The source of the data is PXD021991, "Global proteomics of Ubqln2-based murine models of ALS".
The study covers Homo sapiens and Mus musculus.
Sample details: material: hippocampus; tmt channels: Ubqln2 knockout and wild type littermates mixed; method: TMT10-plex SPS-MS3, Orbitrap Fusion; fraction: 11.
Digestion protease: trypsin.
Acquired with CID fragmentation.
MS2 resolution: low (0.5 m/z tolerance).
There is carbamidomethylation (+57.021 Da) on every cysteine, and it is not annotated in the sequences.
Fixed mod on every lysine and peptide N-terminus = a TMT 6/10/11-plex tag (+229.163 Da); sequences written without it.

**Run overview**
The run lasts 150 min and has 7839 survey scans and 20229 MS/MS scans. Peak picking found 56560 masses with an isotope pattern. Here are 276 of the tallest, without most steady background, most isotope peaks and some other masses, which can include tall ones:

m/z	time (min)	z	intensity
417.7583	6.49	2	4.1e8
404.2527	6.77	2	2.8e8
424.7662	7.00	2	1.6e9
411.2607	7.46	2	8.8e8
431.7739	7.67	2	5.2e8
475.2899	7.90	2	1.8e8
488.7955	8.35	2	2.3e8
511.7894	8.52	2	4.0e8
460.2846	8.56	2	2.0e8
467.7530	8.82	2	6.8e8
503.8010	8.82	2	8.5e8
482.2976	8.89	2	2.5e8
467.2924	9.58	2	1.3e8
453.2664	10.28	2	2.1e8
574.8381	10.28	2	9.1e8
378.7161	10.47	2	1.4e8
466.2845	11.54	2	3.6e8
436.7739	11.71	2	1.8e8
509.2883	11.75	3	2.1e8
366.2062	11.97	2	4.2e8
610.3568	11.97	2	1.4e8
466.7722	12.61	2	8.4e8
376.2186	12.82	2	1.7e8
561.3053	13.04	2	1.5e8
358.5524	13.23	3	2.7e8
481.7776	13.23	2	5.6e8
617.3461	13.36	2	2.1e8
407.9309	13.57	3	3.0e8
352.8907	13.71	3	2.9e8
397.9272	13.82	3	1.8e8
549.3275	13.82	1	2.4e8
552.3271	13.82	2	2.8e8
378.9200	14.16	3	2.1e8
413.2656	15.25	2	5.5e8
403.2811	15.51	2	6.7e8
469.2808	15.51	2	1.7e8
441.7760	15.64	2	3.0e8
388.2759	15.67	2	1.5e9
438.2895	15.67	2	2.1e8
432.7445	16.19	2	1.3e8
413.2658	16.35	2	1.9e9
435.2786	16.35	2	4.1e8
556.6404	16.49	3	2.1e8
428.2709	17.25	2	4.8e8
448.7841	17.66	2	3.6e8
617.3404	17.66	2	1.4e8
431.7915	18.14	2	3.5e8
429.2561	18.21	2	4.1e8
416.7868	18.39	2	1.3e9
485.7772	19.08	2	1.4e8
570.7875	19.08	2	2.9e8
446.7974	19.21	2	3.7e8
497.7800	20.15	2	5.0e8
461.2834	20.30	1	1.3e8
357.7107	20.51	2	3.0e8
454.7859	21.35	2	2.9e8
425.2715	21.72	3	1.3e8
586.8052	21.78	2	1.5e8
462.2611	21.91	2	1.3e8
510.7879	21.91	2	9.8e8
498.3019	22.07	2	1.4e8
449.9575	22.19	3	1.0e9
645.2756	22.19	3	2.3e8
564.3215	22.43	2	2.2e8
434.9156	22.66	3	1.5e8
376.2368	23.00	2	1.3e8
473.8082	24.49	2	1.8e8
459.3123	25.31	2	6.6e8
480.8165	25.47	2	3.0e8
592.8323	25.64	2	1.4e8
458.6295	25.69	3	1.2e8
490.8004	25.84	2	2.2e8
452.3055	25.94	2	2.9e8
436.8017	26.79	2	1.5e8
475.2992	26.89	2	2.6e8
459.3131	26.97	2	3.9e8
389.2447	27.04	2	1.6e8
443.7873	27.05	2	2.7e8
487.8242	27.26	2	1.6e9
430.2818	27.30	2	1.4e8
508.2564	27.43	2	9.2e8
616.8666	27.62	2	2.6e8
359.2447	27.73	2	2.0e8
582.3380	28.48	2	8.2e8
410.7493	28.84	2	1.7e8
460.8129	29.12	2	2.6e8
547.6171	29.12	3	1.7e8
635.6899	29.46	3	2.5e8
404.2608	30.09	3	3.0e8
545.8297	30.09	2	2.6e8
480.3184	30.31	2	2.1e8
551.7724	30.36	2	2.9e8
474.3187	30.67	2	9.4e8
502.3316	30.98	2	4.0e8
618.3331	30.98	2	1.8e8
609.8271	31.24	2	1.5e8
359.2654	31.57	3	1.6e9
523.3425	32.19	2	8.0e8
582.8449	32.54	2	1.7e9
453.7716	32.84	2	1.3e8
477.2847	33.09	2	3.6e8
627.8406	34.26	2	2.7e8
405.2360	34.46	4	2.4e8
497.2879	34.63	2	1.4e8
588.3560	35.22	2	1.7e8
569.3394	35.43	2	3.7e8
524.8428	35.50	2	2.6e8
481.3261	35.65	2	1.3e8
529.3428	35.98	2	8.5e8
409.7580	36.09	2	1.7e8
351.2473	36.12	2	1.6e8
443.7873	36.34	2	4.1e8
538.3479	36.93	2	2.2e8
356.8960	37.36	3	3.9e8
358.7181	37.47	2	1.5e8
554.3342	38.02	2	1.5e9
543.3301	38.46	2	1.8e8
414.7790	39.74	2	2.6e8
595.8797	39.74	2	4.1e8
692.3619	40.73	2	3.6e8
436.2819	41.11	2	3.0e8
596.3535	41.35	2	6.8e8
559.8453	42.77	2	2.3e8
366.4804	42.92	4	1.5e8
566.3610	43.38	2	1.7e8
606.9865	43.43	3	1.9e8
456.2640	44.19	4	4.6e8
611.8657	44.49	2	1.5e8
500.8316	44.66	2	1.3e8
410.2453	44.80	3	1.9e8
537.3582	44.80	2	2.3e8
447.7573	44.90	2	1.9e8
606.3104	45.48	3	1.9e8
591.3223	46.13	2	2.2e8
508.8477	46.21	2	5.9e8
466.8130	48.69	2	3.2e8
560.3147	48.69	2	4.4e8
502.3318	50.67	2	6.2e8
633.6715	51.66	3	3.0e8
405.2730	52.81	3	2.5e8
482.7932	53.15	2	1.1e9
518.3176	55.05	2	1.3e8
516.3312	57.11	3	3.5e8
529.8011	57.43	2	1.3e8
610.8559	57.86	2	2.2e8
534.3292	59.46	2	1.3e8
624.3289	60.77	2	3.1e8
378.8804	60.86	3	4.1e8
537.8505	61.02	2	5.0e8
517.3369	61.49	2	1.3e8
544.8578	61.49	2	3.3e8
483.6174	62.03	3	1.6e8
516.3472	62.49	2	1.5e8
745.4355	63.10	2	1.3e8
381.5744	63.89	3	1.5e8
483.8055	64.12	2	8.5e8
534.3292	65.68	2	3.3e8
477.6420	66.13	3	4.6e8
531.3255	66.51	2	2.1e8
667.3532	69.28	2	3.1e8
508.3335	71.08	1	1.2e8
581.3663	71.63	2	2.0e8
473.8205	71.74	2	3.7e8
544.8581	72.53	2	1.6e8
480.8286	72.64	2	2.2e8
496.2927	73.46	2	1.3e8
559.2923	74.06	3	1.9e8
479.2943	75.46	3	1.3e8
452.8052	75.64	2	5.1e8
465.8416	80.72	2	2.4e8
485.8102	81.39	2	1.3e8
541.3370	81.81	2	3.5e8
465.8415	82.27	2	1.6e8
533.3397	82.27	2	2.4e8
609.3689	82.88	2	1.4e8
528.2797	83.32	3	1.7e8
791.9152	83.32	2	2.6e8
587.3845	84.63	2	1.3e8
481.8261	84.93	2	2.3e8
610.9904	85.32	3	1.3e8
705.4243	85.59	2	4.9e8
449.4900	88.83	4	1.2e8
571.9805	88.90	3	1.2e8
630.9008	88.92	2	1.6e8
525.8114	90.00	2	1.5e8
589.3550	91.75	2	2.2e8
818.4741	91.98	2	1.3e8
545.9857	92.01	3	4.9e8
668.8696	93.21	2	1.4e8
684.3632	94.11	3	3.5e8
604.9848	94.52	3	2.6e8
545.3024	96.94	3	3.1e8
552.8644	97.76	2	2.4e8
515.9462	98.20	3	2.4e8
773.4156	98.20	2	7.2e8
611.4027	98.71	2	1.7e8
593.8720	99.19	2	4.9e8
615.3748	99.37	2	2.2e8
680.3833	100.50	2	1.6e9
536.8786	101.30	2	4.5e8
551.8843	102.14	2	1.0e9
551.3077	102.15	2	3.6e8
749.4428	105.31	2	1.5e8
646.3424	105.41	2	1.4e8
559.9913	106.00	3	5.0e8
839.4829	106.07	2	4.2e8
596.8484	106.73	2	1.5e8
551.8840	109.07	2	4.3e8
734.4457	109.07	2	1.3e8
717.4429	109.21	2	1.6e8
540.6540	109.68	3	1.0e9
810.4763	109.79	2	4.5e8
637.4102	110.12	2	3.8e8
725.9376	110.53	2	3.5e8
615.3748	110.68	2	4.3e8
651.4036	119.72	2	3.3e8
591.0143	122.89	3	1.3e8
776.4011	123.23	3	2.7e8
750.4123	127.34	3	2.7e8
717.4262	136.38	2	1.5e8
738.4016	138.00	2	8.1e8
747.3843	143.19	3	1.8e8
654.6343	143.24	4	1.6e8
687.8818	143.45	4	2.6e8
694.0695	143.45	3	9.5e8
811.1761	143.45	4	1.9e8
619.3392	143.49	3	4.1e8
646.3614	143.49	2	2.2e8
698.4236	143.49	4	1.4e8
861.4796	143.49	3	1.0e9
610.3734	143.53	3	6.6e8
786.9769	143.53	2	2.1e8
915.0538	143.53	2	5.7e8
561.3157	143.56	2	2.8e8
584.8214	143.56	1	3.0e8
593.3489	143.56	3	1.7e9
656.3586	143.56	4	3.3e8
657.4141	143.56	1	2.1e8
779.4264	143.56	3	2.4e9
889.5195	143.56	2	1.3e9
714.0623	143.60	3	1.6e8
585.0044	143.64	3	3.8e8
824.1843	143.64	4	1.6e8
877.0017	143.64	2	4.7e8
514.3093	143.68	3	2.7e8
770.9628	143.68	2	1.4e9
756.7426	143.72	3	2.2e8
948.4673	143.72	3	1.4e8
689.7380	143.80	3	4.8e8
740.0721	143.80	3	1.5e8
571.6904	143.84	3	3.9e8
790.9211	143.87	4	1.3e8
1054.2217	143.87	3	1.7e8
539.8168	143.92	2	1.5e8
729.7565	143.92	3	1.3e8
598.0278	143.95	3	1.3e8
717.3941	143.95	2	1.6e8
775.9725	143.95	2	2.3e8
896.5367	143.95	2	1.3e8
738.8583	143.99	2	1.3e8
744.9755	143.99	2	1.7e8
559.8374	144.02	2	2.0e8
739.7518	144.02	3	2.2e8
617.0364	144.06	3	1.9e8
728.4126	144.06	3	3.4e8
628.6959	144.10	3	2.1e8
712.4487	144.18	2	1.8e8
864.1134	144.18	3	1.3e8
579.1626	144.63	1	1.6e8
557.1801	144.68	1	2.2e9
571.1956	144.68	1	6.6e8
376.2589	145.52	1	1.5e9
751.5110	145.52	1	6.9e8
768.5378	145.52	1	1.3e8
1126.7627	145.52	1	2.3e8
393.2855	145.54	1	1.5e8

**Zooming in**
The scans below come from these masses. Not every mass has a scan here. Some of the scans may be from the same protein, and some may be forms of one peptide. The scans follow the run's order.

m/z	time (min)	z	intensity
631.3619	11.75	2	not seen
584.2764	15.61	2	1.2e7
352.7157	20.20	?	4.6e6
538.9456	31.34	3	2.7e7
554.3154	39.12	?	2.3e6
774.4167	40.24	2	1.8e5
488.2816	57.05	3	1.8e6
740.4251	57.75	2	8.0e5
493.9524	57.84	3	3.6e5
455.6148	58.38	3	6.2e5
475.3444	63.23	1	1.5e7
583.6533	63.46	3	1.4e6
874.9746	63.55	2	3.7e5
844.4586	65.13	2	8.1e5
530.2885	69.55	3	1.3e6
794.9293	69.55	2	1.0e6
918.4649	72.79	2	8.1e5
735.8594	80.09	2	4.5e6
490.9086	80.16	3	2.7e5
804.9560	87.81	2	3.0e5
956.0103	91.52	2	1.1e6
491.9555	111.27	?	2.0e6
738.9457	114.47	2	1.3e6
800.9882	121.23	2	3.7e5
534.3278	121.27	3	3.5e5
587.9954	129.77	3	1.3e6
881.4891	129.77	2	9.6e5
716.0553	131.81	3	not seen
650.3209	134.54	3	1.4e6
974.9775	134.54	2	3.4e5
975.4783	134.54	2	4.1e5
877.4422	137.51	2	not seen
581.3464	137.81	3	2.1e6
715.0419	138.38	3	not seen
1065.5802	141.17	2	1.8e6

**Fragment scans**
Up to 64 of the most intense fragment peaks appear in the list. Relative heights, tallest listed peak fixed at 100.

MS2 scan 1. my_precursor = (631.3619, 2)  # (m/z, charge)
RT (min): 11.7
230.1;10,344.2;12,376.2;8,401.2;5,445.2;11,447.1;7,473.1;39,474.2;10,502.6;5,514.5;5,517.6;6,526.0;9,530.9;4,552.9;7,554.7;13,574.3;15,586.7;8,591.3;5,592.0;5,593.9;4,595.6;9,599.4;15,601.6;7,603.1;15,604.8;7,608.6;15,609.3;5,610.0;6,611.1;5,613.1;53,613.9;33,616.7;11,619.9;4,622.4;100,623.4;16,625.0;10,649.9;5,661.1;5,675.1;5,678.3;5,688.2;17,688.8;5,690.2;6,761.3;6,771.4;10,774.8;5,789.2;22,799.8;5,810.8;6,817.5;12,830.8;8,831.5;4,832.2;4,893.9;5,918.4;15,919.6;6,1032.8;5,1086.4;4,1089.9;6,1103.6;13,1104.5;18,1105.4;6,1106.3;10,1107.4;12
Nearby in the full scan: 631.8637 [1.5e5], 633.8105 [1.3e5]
Fragment annotation:
- b1, 344.2
- y1, 376.2
- b2, 445.2
- y2, 473.1
- y2+i, 474.2
- b3, 574.3
- parent-H2O²⁺, 622.4
- b4, 661.1
- y4, 688.2
- a5, 761.3
- b5-H2O, 771.4
- b5, 789.2
- y5, 817.5
- y6, 918.4
First choice: NTESQPK
Posterior probability: 0.85
Next best: something else - 0.15
Protein: Sodium/hydrogen exchanger 9 (Slc9a9, Q8BZ00)

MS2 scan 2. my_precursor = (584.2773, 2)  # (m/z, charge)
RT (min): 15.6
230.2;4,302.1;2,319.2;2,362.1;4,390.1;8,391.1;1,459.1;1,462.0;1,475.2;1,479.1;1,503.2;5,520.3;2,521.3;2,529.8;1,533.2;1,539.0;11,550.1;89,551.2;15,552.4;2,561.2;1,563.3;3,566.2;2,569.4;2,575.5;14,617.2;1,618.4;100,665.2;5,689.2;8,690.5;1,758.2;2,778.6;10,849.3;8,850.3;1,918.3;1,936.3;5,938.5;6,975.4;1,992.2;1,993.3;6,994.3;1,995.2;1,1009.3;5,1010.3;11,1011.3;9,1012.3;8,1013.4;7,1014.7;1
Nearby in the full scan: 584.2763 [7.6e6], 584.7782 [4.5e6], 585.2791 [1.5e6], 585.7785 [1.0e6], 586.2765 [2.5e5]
Fragment annotation:
- y3-NH3, 302.1
- a1, 362.1
- b1, 390.1
- b1+i, 391.1
- b2, 503.2
- y5, 550.1
- y5+i, 551.2
- parent-H2O²⁺, 575.5
- b3, 618.4
- y6, 665.2
- b4, 689.2
- b5, 849.3
- b5+i, 850.3
- b6, 936.3
- b7, 993.3
- b7+i, 994.3
First choice: CLN(deam)ACSGR
Posterior probability: 0.99
Protein: Tenascin-R (Tnr, Q8BYI9)

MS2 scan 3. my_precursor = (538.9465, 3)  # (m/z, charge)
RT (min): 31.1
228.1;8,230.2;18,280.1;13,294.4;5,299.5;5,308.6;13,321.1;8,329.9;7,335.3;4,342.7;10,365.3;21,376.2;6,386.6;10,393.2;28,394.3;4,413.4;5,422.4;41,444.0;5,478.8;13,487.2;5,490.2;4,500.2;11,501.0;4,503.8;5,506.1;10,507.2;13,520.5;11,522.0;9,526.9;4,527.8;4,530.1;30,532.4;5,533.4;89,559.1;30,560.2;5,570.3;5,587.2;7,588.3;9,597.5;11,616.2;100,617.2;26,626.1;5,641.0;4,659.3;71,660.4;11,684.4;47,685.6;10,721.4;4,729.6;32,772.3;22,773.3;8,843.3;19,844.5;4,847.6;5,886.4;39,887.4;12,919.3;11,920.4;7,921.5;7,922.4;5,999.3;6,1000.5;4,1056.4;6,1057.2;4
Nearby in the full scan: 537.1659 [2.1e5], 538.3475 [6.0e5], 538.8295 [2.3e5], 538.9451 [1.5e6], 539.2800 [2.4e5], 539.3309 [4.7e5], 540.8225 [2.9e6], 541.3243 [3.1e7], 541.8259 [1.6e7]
Fragment annotation:
- y4²⁺, 280.1
- y5²⁺, 308.6
- y6²⁺, 365.3
- b5²⁺, 386.6
- y7²⁺, 422.4
- y8²⁺, 478.8
- b2, 487.2
- b7²⁺, 500.2
- y4, 559.1
- b3, 588.3
- b9²⁺, 597.5
- y5, 616.2
- y5+i, 617.2
- b10²⁺, 641.0
- b4, 659.3
- b4+i, 660.4
- b5, 772.3
- b5+i, 773.3
- y7, 843.3
- b6, 886.4
- b6+i, 887.4
- b7, 999.3
- b7+i, 1000.5
- b8, 1056.4
First choice: QETAINIGHSCR
Posterior probability: 0.99
Protein: Phospholipid-transporting ATPase IA (Atp8a1, P70704)

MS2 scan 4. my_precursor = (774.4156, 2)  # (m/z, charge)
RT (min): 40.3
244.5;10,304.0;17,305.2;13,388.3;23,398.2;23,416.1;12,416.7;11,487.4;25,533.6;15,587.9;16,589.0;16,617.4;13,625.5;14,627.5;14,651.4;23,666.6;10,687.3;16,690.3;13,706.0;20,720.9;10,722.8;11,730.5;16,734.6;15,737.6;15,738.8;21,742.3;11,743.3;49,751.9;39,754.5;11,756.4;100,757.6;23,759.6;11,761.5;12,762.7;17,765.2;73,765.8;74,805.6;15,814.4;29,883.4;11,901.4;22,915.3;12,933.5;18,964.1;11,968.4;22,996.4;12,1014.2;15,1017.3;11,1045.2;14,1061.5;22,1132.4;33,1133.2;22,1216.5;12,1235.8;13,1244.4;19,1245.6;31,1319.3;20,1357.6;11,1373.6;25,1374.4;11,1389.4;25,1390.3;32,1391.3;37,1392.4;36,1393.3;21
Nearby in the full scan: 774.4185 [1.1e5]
Fragment annotation:
- y2, 304.0
- a2, 388.3
- b2-H2O, 398.2
- b2 or y3-NH3, 416.1
- b5, 743.3
- parent-H2O²⁺, 765.2
- b6, 814.4
- b7-H2O, 883.4
- b7, 901.4
- b8-H2O, 996.4
- y9, 1061.5
- y10, 1132.4
- y10+i, 1133.2
- b11, 1373.6
- b11+i, 1374.4
First choice: SVAQQASLTEQ(deam)R
Posterior probability: 0.95
Protein: Rap1 GTPase-GDP dissociation stimulator 1 (Rap1gds1, E9Q912)

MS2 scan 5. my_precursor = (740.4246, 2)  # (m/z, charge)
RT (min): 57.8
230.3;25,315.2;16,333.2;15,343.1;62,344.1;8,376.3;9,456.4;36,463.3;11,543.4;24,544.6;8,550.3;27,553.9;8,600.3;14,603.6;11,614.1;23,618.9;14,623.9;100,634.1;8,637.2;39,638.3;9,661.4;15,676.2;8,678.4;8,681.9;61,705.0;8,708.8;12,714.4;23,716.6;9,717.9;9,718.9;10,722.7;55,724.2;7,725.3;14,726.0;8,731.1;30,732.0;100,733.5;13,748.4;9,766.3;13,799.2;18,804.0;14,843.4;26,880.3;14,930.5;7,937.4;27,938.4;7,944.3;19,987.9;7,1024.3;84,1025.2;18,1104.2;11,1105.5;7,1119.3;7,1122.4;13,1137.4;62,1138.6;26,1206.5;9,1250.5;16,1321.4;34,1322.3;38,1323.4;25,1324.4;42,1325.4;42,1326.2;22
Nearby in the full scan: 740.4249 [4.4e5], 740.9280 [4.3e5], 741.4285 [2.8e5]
Fragment annotation:
- a1, 315.2
- b1, 343.1
- y1, 376.3
- b2, 456.4
- y2, 463.3
- b3, 543.4
- b3+i, 544.6
- y3, 550.3
- b4, 600.3
- y4, 637.2
- y4+i, 638.3
- b5, 714.4
- parent-H2O²⁺, 731.1
- y5-H2O, 748.4
- y5, 766.3
- b6, 843.4
- y6, 880.3
- b7, 930.5
- y7, 937.4
- y7+i, 938.4
- y8, 1024.3
- y8+i, 1025.2
- y9-H2O, 1119.3
- y9, 1137.4
First choice: LLSGNESSSK
Posterior probability: 0.99
Protein: Protein FAM133B (Fam133b, Q9CVI2) (or a close relative)

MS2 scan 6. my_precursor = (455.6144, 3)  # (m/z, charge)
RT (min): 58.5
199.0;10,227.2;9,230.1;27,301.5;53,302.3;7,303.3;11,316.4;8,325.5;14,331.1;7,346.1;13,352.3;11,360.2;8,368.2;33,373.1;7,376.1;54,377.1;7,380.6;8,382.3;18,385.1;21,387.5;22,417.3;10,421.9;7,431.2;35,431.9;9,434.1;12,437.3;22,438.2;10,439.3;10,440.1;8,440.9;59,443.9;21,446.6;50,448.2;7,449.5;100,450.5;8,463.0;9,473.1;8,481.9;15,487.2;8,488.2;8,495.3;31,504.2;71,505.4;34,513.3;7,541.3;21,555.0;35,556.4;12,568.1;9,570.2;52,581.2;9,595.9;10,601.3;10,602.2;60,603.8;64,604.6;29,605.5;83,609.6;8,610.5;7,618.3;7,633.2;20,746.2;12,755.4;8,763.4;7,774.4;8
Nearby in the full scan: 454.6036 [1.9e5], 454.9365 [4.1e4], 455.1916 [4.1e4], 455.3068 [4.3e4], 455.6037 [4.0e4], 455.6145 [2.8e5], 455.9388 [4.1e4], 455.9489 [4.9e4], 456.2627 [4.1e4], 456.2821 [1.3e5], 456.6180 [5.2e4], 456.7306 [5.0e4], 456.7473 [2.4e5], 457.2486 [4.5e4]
Fragment annotation:
- b4-H2O²⁺, 373.1
- y1, 376.1
- y1+i, 377.1
- b4²⁺, 382.3
- b5²⁺, 431.2
- parent-H2O³⁺, 449.5
- y2-NH3, 488.2
- b6²⁺, 495.3
- y3, 602.2
- b3-NH3, 633.2
- b4, 763.4
First choice: RYTLPEK
Posterior probability: 0.85
Next best: something else - 0.15
Protein: Metabotropic glutamate receptor 3 (Grm3, Q9QYS2)

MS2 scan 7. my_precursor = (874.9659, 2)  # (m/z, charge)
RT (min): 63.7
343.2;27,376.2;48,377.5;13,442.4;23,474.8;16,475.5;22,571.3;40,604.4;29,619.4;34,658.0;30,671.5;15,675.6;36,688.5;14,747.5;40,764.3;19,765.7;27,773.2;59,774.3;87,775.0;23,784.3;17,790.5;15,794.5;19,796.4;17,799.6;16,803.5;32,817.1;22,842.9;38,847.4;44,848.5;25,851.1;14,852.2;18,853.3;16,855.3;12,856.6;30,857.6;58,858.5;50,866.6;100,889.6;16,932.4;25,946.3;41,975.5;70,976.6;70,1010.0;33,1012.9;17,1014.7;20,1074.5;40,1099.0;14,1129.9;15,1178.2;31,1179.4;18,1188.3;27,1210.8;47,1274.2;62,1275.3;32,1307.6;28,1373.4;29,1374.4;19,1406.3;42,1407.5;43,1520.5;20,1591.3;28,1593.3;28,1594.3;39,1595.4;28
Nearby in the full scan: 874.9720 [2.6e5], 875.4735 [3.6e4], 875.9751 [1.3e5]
Fragment annotation:
- b1, 343.2
- y1, 376.2
- y2, 475.5
- y3, 604.4
- y10²⁺ or y4, 675.6
- b4, 688.5
- y6, 803.5
- b5, 817.1
- y7, 932.4
- b6, 946.3
- b8, 1074.5
- b11, 1373.4
- b11+i, 1374.4
- y11, 1406.3
First choice: LGCQEEGAAEVK
Posterior probability: 0.99
Protein: G protein-coupled receptor kinase 5 (Grk5, Q8VEB1)

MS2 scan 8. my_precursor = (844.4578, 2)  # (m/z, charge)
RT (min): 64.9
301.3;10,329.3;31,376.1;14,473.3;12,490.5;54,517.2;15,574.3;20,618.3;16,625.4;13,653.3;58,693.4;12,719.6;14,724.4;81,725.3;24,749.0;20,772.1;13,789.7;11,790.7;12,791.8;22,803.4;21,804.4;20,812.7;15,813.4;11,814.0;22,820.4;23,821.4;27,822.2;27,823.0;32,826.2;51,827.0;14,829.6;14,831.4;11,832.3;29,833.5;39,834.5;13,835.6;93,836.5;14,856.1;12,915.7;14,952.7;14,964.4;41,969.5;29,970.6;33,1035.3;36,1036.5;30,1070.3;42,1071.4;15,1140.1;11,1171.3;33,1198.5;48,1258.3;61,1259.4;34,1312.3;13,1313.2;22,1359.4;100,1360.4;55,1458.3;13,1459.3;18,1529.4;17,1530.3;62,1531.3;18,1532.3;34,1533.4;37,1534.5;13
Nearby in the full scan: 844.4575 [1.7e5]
Fragment annotation:
- a1, 301.3
- b1, 329.3
- y1, 376.1
- y2-NH3, 473.3
- y2, 490.5
- b3, 517.2
- b4, 618.3
- y3, 653.3
- y4, 724.4
- y4+i, 725.3
- b6, 833.5
- b6+i, 834.5
- parent-H2O²⁺, 835.6
- b7, 964.4
- y6, 969.5
- b8, 1035.3
- y7, 1070.3
- y7+i, 1071.4
- y8, 1171.3
- b9, 1198.5
- y9, 1258.3
- y9+i, 1259.4
- y10, 1359.4
- y10+i, 1360.4
First choice: VTSTTNMAYNK
Posterior probability: 0.99
Protein: PDZ and LIM domain protein 5 (Pdlim5, Q8CI51)

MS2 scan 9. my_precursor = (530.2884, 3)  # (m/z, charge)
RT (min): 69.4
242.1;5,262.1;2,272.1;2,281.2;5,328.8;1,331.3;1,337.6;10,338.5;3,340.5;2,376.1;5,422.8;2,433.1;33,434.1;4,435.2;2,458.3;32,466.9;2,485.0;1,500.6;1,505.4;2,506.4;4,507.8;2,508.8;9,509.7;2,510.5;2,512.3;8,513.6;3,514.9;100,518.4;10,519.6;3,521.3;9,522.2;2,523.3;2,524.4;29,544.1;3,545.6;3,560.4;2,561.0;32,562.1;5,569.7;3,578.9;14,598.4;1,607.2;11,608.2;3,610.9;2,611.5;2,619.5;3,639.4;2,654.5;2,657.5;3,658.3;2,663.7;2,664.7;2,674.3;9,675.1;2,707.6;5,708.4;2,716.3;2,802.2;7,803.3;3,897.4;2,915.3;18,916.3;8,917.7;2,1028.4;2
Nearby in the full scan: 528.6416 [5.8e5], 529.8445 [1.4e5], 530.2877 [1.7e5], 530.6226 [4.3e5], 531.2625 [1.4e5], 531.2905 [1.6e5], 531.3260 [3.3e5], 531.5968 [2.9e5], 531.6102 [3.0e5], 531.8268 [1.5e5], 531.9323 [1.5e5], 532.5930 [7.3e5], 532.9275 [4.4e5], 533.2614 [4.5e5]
Fragment annotation:
- y2, 262.1
- y6²⁺, 337.6
- y3, 376.1
- y4, 433.1
- y4+i, 434.1
- b7²⁺ or b2, 458.3
- b8²⁺, 514.9
- parent-H2O³⁺, 524.4
- y5-NH3, 544.1
- y5, 561.0
- y5+i, 562.1
- b9²⁺, 578.9
- y6, 674.3
- b6, 802.2
- b6+i, 803.3
- b7-H2O, 897.4
- b7, 915.3
- b7+i, 916.3
- b8, 1028.4
First choice: EVATDGLLQGNSR
Posterior probability: 0.99
Protein: FK506-binding protein 15 (Fkbp15, Q6P9Q6)

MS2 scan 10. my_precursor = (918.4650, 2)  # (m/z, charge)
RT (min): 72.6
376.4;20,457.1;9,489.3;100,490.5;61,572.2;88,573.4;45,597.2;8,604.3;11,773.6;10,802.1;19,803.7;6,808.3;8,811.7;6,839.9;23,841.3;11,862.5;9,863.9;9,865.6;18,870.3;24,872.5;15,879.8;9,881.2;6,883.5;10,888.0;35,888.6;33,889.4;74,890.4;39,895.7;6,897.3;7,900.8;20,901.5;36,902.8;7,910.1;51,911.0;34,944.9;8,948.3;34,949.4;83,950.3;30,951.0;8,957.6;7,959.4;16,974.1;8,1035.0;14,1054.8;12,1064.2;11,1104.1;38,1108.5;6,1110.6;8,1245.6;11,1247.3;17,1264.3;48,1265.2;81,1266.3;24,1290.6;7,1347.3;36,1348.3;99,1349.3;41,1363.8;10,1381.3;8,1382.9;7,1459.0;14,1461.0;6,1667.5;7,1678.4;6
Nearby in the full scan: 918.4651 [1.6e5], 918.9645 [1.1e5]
Fragment annotation:
- y1, 376.4
- b2, 457.1
- y2, 489.3
- b3, 572.2
- y3, 604.3
- b7-H2O, 870.3
- y6, 948.3
- b8-H2O, 957.6
- y10-NH3, 1247.3
- y10, 1264.3
- b11, 1347.3
First choice: LNN(deam)GGSDSPCDLK
Posterior probability: 0.95
Protein: Rab11 family-interacting protein 2 (Rab11fip2, G3XA57)

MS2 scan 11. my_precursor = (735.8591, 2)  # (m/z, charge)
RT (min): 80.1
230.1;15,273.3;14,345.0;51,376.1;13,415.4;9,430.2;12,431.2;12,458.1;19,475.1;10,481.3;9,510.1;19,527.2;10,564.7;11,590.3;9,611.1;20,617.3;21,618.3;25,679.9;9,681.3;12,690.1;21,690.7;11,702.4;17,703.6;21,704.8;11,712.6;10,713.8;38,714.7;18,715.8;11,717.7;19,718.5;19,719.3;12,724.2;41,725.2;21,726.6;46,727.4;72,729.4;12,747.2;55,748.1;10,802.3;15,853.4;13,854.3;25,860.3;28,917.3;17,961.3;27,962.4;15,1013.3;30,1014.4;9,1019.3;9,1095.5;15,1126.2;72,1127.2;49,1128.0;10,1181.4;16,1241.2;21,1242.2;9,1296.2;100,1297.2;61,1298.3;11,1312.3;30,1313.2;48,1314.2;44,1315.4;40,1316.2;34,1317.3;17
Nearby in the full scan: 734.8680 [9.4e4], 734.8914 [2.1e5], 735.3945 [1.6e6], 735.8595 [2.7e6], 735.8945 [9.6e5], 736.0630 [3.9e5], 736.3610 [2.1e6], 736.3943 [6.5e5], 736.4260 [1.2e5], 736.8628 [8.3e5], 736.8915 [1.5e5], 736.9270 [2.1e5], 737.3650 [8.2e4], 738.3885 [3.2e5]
Fragment annotation:
- b1, 345.0
- a2, 430.2
- b2, 458.1
- y4, 510.1
- y5, 611.1
- b3, 618.3
- y6, 724.2
- y6+i, 725.2
- parent-H2O²⁺, 726.6
- b4, 747.2
- b4+i, 748.1
- y7, 853.4
- b5, 860.3
- b6, 961.3
- b6+i, 962.4
- y8, 1013.3
- y8+i, 1014.4
- y9, 1126.2
- y9+i, 1127.2
- b8, 1181.4
First choice: DLCEITGYDR
Posterior probability: 0.99
Protein: Glycine dehydrogenase (decarboxylating), mitochondrial (Gldc, Q91W43)

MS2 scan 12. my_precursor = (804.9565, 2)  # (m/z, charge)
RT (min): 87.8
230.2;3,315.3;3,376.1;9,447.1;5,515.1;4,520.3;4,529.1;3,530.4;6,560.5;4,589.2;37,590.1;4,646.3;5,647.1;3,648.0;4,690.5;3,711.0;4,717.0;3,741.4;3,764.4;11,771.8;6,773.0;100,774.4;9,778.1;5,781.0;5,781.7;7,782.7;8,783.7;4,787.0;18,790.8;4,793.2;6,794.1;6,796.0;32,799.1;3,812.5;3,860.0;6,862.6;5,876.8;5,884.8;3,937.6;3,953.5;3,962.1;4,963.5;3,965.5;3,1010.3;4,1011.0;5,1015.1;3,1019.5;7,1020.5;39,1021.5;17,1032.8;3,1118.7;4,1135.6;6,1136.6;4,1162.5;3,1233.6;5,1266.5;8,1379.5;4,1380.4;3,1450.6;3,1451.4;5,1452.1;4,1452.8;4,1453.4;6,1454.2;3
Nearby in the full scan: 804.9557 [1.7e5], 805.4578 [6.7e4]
Fragment annotation:
- y1, 376.1
- y2, 447.1
- b3, 589.2
- b3+i, 590.1
- b4, 646.3
- parent-H2O²⁺, 796.0
- y7, 963.5
- y8, 1020.5
- y8+i, 1021.5
- y9, 1135.6
- y9+i, 1136.6
- b9, 1162.5
- b10, 1233.6
- y10, 1266.5
First choice: LMDGTSQSLAK
Posterior probability: 0.99
Protein: Wings apart-like protein homolog (Wapl, Q65Z40)

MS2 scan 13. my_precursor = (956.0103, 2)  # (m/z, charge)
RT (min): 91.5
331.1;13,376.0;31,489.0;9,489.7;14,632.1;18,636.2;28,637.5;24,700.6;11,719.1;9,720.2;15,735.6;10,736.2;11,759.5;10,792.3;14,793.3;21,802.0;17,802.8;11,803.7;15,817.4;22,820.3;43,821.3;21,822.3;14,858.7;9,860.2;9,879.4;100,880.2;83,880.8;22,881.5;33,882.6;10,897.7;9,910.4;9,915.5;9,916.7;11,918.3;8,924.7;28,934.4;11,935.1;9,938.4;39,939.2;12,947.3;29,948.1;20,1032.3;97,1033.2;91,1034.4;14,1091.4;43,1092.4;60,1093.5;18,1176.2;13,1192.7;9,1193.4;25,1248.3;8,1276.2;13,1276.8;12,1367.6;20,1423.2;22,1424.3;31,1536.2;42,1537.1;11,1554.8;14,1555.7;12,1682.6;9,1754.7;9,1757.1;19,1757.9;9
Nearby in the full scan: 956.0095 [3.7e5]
Fragment annotation:
- a1, 331.1
- y1, 376.0
- y2 or y7-H2O²⁺, 489.0
- b4, 632.1
- y3, 636.2
- b5, 719.1
- y4, 735.6
- a6, 792.3
- b6, 820.3
- b6+i, 821.3
- y6, 879.4
- b8, 1032.3
- y8, 1091.4
- y9, 1192.7
First choice: EEGSSTPDGSVFIK
Posterior probability: 0.99
Protein: Tetratricopeptide repeat protein 33 (Ttc33, Q9D6K7)

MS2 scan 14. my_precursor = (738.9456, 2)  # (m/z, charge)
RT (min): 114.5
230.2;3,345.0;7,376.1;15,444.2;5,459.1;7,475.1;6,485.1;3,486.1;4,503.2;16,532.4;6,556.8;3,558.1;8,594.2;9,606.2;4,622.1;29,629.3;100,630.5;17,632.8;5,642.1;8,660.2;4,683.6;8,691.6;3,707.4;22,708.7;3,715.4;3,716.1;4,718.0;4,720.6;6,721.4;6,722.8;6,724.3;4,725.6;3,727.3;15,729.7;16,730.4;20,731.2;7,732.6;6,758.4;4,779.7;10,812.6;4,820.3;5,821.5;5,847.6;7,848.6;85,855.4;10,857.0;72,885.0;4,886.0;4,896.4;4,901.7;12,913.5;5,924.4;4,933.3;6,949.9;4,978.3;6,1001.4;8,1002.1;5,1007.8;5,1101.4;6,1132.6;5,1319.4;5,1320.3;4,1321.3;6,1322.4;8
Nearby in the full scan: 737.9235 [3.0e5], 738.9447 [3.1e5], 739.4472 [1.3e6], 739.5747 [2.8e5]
Fragment annotation:
- b1, 345.0
- y1, 376.1
- b2, 459.1
- y2, 475.1
- a3, 594.2
- b3, 622.1
- y4, 629.3
- y4+i, 630.5
- parent-H2O²⁺, 729.7
- a5, 820.3
- y6, 855.4
- b8, 1101.4
- y8, 1132.6
First choice: DNYLLPGVK
Posterior probability: 0.99
Protein: Metabotropic glutamate receptor 3 (Grm3, Q9QYS2)

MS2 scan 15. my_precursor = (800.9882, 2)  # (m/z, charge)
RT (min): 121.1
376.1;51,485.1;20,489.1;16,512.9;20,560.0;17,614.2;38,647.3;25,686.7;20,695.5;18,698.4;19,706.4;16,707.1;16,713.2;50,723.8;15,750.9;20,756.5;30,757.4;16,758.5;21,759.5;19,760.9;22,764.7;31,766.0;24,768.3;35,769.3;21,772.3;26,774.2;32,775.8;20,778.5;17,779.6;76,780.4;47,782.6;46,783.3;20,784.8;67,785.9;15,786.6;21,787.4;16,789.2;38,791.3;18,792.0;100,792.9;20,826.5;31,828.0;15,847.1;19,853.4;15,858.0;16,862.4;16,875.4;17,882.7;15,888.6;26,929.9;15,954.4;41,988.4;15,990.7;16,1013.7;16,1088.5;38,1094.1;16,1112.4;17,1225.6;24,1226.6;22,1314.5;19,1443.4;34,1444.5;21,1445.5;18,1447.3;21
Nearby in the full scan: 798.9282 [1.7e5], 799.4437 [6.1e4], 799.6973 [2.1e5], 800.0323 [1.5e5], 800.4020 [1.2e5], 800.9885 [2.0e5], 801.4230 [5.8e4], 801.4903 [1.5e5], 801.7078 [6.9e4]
Fragment annotation:
- y1, 376.1
- a3, 485.1
- y2, 489.1
- b4, 614.2
- y4, 647.3
- b5, 713.2
- parent-H2O²⁺, 792.0
- b6, 826.5
- y6, 888.6
- b7, 954.4
- y8, 1088.5
- b9, 1112.4
- b10, 1225.6
- b10+i, 1226.6
First choice: GPETVLQSAIK
Posterior probability: 0.99
Protein: Ubiquitin carboxyl-terminal hydrolase 25 (Usp25, P57080)

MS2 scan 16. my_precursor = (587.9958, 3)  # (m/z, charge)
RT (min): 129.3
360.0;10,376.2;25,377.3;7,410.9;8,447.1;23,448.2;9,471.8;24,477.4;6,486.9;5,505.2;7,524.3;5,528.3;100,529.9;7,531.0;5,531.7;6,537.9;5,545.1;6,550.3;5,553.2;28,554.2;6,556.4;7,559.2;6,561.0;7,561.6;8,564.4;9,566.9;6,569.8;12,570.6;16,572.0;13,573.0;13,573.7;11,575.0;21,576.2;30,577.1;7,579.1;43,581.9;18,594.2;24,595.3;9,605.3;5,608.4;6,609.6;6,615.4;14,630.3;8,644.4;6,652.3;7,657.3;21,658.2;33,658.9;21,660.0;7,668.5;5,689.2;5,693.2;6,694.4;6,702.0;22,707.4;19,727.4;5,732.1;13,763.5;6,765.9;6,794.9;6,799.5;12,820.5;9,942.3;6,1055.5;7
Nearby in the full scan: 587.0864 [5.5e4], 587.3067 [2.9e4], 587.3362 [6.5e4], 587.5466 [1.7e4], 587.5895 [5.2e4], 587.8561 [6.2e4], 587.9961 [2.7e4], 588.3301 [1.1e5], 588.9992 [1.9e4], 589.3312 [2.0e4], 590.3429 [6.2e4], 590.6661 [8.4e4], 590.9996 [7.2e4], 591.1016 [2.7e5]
Fragment annotation:
- y3, 360.0
- y7²⁺, 410.9
- y4, 447.1
- y4+i, 448.2
- b7²⁺, 471.8
- b8²⁺, 528.3
- y10²⁺, 553.2
- b9-H2O²⁺ or y5-H2O, 576.2
- parent-H2O³⁺, 581.9
- y5, 594.2
- y5+i, 595.3
- a4, 630.3
- b10²⁺, 658.9
- b11²⁺, 702.0
- y6 or y13-H2O²⁺, 707.4
- b12²⁺, 765.9
- y7, 820.5
- b7, 942.3
- b8, 1055.5
First choice: TTEPNGLLLFSQGR
Posterior probability: 0.99
Protein: Neurexin-2 (Nrxn2, E9Q7X7)

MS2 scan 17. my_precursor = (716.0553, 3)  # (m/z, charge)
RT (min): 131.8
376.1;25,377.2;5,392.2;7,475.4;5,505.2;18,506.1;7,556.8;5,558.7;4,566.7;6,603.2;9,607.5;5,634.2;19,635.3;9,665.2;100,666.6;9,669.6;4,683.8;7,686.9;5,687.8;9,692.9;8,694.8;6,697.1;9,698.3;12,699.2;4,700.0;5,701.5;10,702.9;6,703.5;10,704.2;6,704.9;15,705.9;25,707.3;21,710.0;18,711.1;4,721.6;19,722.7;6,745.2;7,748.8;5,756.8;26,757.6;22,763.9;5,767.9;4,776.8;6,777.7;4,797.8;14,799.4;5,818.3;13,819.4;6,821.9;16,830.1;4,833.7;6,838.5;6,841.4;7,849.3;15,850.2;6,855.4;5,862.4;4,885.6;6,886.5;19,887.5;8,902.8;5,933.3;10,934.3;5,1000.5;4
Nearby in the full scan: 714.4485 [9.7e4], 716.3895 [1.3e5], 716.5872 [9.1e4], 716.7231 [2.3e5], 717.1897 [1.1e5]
Fragment annotation:
- y1, 376.1
- y1+i, 377.2
- y2, 505.2
- y2+i, 506.1
- y8²⁺, 558.7
- y3, 634.2
- y3+i, 635.3
- b11²⁺, 665.2
- parent-H2O³⁺, 710.0
- b12²⁺, 721.6
- y11²⁺, 745.2
- b13²⁺, 756.8
- y5, 818.3
- y5+i, 819.4
- b7, 933.3
- b7+i, 934.3
First choice: AAGEVM(ox)EPANLLAEEK
Posterior probability: 0.90
Protein: V-type proton ATPase subunit D (Atp6v1d, P57746)

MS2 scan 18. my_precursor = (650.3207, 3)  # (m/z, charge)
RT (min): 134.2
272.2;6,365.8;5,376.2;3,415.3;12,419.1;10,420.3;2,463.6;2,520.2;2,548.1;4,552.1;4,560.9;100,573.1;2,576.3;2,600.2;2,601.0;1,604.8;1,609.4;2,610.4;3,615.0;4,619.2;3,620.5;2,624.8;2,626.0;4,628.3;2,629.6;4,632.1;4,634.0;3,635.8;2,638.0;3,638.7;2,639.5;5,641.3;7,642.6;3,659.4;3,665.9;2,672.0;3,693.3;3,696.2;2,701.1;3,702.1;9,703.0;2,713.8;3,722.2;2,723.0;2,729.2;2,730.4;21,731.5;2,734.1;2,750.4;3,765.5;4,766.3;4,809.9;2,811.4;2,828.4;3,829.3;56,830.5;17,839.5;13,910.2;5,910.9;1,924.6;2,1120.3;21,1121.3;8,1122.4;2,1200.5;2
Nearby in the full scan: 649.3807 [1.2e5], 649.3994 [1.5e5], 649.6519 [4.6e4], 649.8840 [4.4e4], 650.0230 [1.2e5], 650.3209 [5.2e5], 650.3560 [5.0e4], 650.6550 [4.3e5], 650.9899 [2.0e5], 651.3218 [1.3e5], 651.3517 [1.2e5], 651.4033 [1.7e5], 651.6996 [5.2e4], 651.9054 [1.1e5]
Fragment annotation:
- y2, 272.2
- b2 or b6²⁺, 415.3
- y3, 419.1
- y3+i, 420.3
- y4, 548.1
- y9²⁺, 560.9
- y10²⁺, 610.4
- y5, 619.2
- a5, 702.1
- b5, 730.4
- b5+i, 731.5
- y6, 750.4
- b6, 829.3
- b13²⁺, 839.5
- y7, 910.2
- y9, 1120.3
- y9+i, 1121.3
First choice: ANEDAVPLCMAEFPR
Posterior probability: 0.99
Protein: Alpha-ketoglutarate-dependent dioxygenase FTO (Fto, Q8BGW1)

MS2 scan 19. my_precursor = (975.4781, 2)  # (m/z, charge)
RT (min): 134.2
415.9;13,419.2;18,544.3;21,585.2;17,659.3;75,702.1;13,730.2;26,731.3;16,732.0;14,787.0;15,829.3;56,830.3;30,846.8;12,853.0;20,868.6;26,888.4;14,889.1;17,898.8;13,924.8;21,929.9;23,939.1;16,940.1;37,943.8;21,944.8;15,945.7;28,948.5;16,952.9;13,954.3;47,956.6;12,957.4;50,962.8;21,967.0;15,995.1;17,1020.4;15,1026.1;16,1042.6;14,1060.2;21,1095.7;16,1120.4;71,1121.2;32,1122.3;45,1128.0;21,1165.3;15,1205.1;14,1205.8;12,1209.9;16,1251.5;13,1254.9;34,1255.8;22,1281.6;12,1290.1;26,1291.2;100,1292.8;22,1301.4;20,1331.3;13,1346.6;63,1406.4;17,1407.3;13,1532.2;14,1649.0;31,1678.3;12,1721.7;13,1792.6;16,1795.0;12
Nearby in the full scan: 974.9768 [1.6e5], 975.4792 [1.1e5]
Fragment annotation:
- y3, 419.2
- b4, 659.3
- b5, 730.2
- b5+i, 731.3
- b6, 829.3
- b6+i, 830.3
- y9, 1120.4
- y9+i, 1121.2
First choice: ANEDAVPLCMAEFPR at M+1
Posterior probability: 0.35
Next best: something else - 0.65
Protein: Alpha-ketoglutarate-dependent dioxygenase FTO (Fto, Q8BGW1), if the peptide is right

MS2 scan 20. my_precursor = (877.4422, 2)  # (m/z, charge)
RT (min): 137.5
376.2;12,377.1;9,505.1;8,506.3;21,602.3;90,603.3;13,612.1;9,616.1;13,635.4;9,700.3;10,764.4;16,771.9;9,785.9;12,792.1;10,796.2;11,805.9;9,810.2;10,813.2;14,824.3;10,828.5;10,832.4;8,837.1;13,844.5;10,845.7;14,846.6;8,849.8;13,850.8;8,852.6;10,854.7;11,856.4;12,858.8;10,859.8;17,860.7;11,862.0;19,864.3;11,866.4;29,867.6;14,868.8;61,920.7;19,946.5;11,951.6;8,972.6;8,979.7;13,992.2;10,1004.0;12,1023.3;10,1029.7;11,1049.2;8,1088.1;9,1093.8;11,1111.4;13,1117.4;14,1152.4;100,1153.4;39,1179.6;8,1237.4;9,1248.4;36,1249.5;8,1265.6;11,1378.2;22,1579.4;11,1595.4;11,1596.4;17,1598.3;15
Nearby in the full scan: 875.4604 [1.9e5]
Fragment annotation:
- y3, 376.2
- b2, 506.3
- y5, 602.3
- y5+i, 603.3
- y6-NH3, 700.3
- b5, 764.4
- parent-H2O²⁺, 868.8
- b8, 1152.4
- b8+i, 1153.4
- y11, 1248.4
- y11+i, 1249.5
- b9, 1265.6
First choice: FEGSNLCDLLNSR
Posterior probability: 0.99
Protein: Cullin-9 (Cul9, Q80TT8)

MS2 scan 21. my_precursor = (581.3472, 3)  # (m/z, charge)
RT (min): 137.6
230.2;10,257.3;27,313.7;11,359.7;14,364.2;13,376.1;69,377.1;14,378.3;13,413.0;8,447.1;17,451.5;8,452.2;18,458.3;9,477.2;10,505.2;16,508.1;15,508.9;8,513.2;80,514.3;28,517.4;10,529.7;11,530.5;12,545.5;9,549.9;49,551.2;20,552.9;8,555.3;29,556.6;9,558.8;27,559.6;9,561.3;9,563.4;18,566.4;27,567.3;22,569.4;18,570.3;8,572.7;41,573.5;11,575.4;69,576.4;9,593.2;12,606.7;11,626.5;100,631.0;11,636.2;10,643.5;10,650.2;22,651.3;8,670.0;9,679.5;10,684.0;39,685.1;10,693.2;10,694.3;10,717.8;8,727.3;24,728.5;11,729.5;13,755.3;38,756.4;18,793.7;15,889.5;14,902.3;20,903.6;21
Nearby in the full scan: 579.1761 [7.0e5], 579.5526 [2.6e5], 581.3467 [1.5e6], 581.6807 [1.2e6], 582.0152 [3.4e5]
Fragment annotation:
- y1, 376.1
- y1+i, 377.1
- b2, 458.3
- b7²⁺, 508.1
- y2, 513.2
- y2+i, 514.3
- y7²⁺, 529.7
- b8-H2O²⁺, 549.9
- b3, 555.3
- b8²⁺, 558.8
- parent-H2O³⁺, 575.4
- y3, 626.5
- b10²⁺, 684.0
- y4, 727.3
- y4+i, 728.5
- b5, 755.3
- b5+i, 756.4
- b6, 902.3
First choice: EVPEAFLTLHK
Posterior probability: 0.99
Protein: Alpha-ketoglutarate-dependent dioxygenase FTO (Fto, Q8BGW1)

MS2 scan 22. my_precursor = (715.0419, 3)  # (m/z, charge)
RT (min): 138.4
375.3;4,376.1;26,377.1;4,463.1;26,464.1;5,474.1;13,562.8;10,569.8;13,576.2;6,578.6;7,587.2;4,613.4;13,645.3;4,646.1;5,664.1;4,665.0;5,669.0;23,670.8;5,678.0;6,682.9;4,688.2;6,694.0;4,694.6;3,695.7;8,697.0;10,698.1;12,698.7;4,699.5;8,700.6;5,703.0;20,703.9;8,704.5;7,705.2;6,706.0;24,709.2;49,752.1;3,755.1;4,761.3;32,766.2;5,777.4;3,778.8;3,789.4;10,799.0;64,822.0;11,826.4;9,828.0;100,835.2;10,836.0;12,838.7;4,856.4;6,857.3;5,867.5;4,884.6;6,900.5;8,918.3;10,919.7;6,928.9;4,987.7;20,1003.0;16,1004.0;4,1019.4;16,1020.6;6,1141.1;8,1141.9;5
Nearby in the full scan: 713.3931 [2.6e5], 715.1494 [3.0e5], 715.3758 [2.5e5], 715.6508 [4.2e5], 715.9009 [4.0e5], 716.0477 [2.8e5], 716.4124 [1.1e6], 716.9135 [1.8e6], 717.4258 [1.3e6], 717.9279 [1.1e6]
Fragment annotation:
- y4 or b2, 474.1
- b8²⁺, 562.8
- y10-H2O²⁺, 569.8
- y10²⁺, 578.6
- b3, 587.2
- b9²⁺, 613.4
- b10²⁺, 678.0
- parent-H2O³⁺, 709.2
- y14²⁺, 778.8
- y7, 789.4
- b13-H2O²⁺ or y15-H2O²⁺, 826.4
- y15²⁺ or b13²⁺, 835.2
- b6, 856.4
- y8, 918.3
- y9, 1019.4
- y9+i, 1020.6
First choice: IMLPTAMHTEAEDVSLR
Posterior probability: 0.99
Protein: Neurexin-2 (Nrxn2, E9Q7X7)

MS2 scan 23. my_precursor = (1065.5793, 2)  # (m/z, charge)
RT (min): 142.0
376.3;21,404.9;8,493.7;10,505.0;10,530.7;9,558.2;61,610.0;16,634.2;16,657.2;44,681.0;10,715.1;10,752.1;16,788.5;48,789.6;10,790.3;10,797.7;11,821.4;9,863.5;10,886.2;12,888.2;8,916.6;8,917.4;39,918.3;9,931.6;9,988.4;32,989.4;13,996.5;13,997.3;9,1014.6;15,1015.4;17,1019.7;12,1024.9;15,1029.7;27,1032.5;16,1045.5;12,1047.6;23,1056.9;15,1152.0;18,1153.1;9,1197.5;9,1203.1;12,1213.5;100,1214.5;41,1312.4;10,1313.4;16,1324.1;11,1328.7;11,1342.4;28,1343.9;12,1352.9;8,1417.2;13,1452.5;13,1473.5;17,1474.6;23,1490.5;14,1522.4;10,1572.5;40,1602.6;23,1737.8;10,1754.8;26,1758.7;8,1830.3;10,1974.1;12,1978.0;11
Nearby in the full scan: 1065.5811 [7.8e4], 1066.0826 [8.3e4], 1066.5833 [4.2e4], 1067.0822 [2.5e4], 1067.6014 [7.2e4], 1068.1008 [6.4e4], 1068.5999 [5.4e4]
Compared with scan 17, this peptide measures about 16.00 Da lighter. Recurring here: scan 17's y1, y2 and y3. Moved by the same mass: that scan's b7 to 917.4.
Fragment annotation:
- y1, 376.3
- y2, 505.0
- b4, 558.2
- y3, 634.2
- b5, 657.2
- b6, 788.5
- b6+i, 789.6
- b7, 917.4
- b7+i, 918.3
- y6, 931.6
- b8-H2O, 996.5
- b8-H2O+i, 997.3
- b8, 1014.6
- y7, 1045.5
- y9, 1213.5
- y9+i, 1214.5
- b11, 1312.4
- y10, 1342.4
- y11, 1473.5
- y12, 1572.5
- b15-NH3, 1737.8
- b15, 1754.8
- y14, 1758.7
First choice: AAGEVMEPANLLAEEK
Posterior probability: 0.99
Protein: V-type proton ATPase subunit D (Atp6v1d, P57746)

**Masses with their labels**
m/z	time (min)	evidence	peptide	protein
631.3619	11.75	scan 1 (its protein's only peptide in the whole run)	NTESQPK	Slc9a9 (rests on one peptide)
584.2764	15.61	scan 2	CLN(deam)ACSGR	Tnr
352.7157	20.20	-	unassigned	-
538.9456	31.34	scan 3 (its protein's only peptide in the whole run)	QETAINIGHSCR	Atp8a1 (rests on one peptide)
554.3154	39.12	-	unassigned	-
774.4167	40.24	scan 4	SVAQQASLTEQ(deam)R	Rap1gds1
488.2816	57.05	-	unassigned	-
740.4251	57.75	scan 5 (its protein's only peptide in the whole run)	LLSGNESSSK	Fam133b (or a close relative) (rests on one peptide)
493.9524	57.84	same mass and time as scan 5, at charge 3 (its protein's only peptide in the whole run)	LLSGNESSSK	Fam133b (or a close relative) (rests on one peptide)
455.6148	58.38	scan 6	RYTLPEK	Grm3
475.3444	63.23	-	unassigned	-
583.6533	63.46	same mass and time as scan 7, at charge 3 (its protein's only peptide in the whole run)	LGCQEEGAAEVK	Grk5 (rests on one peptide)
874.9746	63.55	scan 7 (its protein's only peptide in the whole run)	LGCQEEGAAEVK	Grk5 (rests on one peptide)
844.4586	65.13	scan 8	VTSTTNMAYNK	Pdlim5
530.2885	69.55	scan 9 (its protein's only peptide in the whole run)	EVATDGLLQGNSR	Fkbp15 (rests on one peptide)
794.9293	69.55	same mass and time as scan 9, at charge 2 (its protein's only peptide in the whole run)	EVATDGLLQGNSR	Fkbp15 (rests on one peptide)
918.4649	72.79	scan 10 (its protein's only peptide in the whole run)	LNN(deam)GGSDSPCDLK	Rab11fip2 (rests on one peptide)
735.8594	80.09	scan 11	DLCEITGYDR	Gldc
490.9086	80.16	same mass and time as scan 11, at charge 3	DLCEITGYDR	Gldc
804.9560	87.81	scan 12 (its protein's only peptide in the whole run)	LMDGTSQSLAK	Wapl (rests on one peptide)
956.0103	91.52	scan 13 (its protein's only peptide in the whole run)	EEGSSTPDGSVFIK	Ttc33 (rests on one peptide)
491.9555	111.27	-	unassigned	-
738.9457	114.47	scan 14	DNYLLPGVK	Grm3
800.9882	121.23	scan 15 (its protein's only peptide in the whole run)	GPETVLQSAIK	Usp25 (rests on one peptide)
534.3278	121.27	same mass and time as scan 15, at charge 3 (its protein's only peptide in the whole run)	GPETVLQSAIK	Usp25 (rests on one peptide)
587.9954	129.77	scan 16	TTEPNGLLLFSQGR	Nrxn2
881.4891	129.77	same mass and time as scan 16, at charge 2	TTEPNGLLLFSQGR	Nrxn2
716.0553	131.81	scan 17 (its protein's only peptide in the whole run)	AAGEVM(ox)EPANLLAEEK	Atp6v1d (rests on one peptide)
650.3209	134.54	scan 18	ANEDAVPLCMAEFPR	Fto
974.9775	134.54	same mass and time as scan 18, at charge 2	ANEDAVPLCMAEFPR	Fto
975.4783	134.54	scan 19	ANEDAVPLCMAEFPR at M+1 (only a guess)	Fto, if the peptide is right
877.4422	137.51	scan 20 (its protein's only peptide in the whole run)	FEGSNLCDLLNSR	Cul9 (rests on one peptide)
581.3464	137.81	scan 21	EVPEAFLTLHK	Fto
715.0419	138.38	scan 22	IMLPTAMHTEAEDVSLR	Nrxn2
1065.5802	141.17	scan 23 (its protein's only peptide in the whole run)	AAGEVMEPANLLAEEK	Atp6v1d (rests on one peptide)

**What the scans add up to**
- Scans 6 and 14: 2 peptides of Metabotropic glutamate receptor 3 (Grm3, Q9QYS2). These scans cover residues 82-90 and 716-722 of its 879 residues.
- Scans 16 and 22: 2 peptides of Neurexin-2 (Nrxn2, E9Q7X7). These scans cover residues 523-536 and 743-759 of its 1710 residues.
- Scans 18 and 21: 2 peptides of Alpha-ketoglutarate-dependent dioxygenase FTO (Fto, Q8BGW1). These scans cover residues 64-74 and 163-177 of its 502 residues. Scan 19 may belong here too.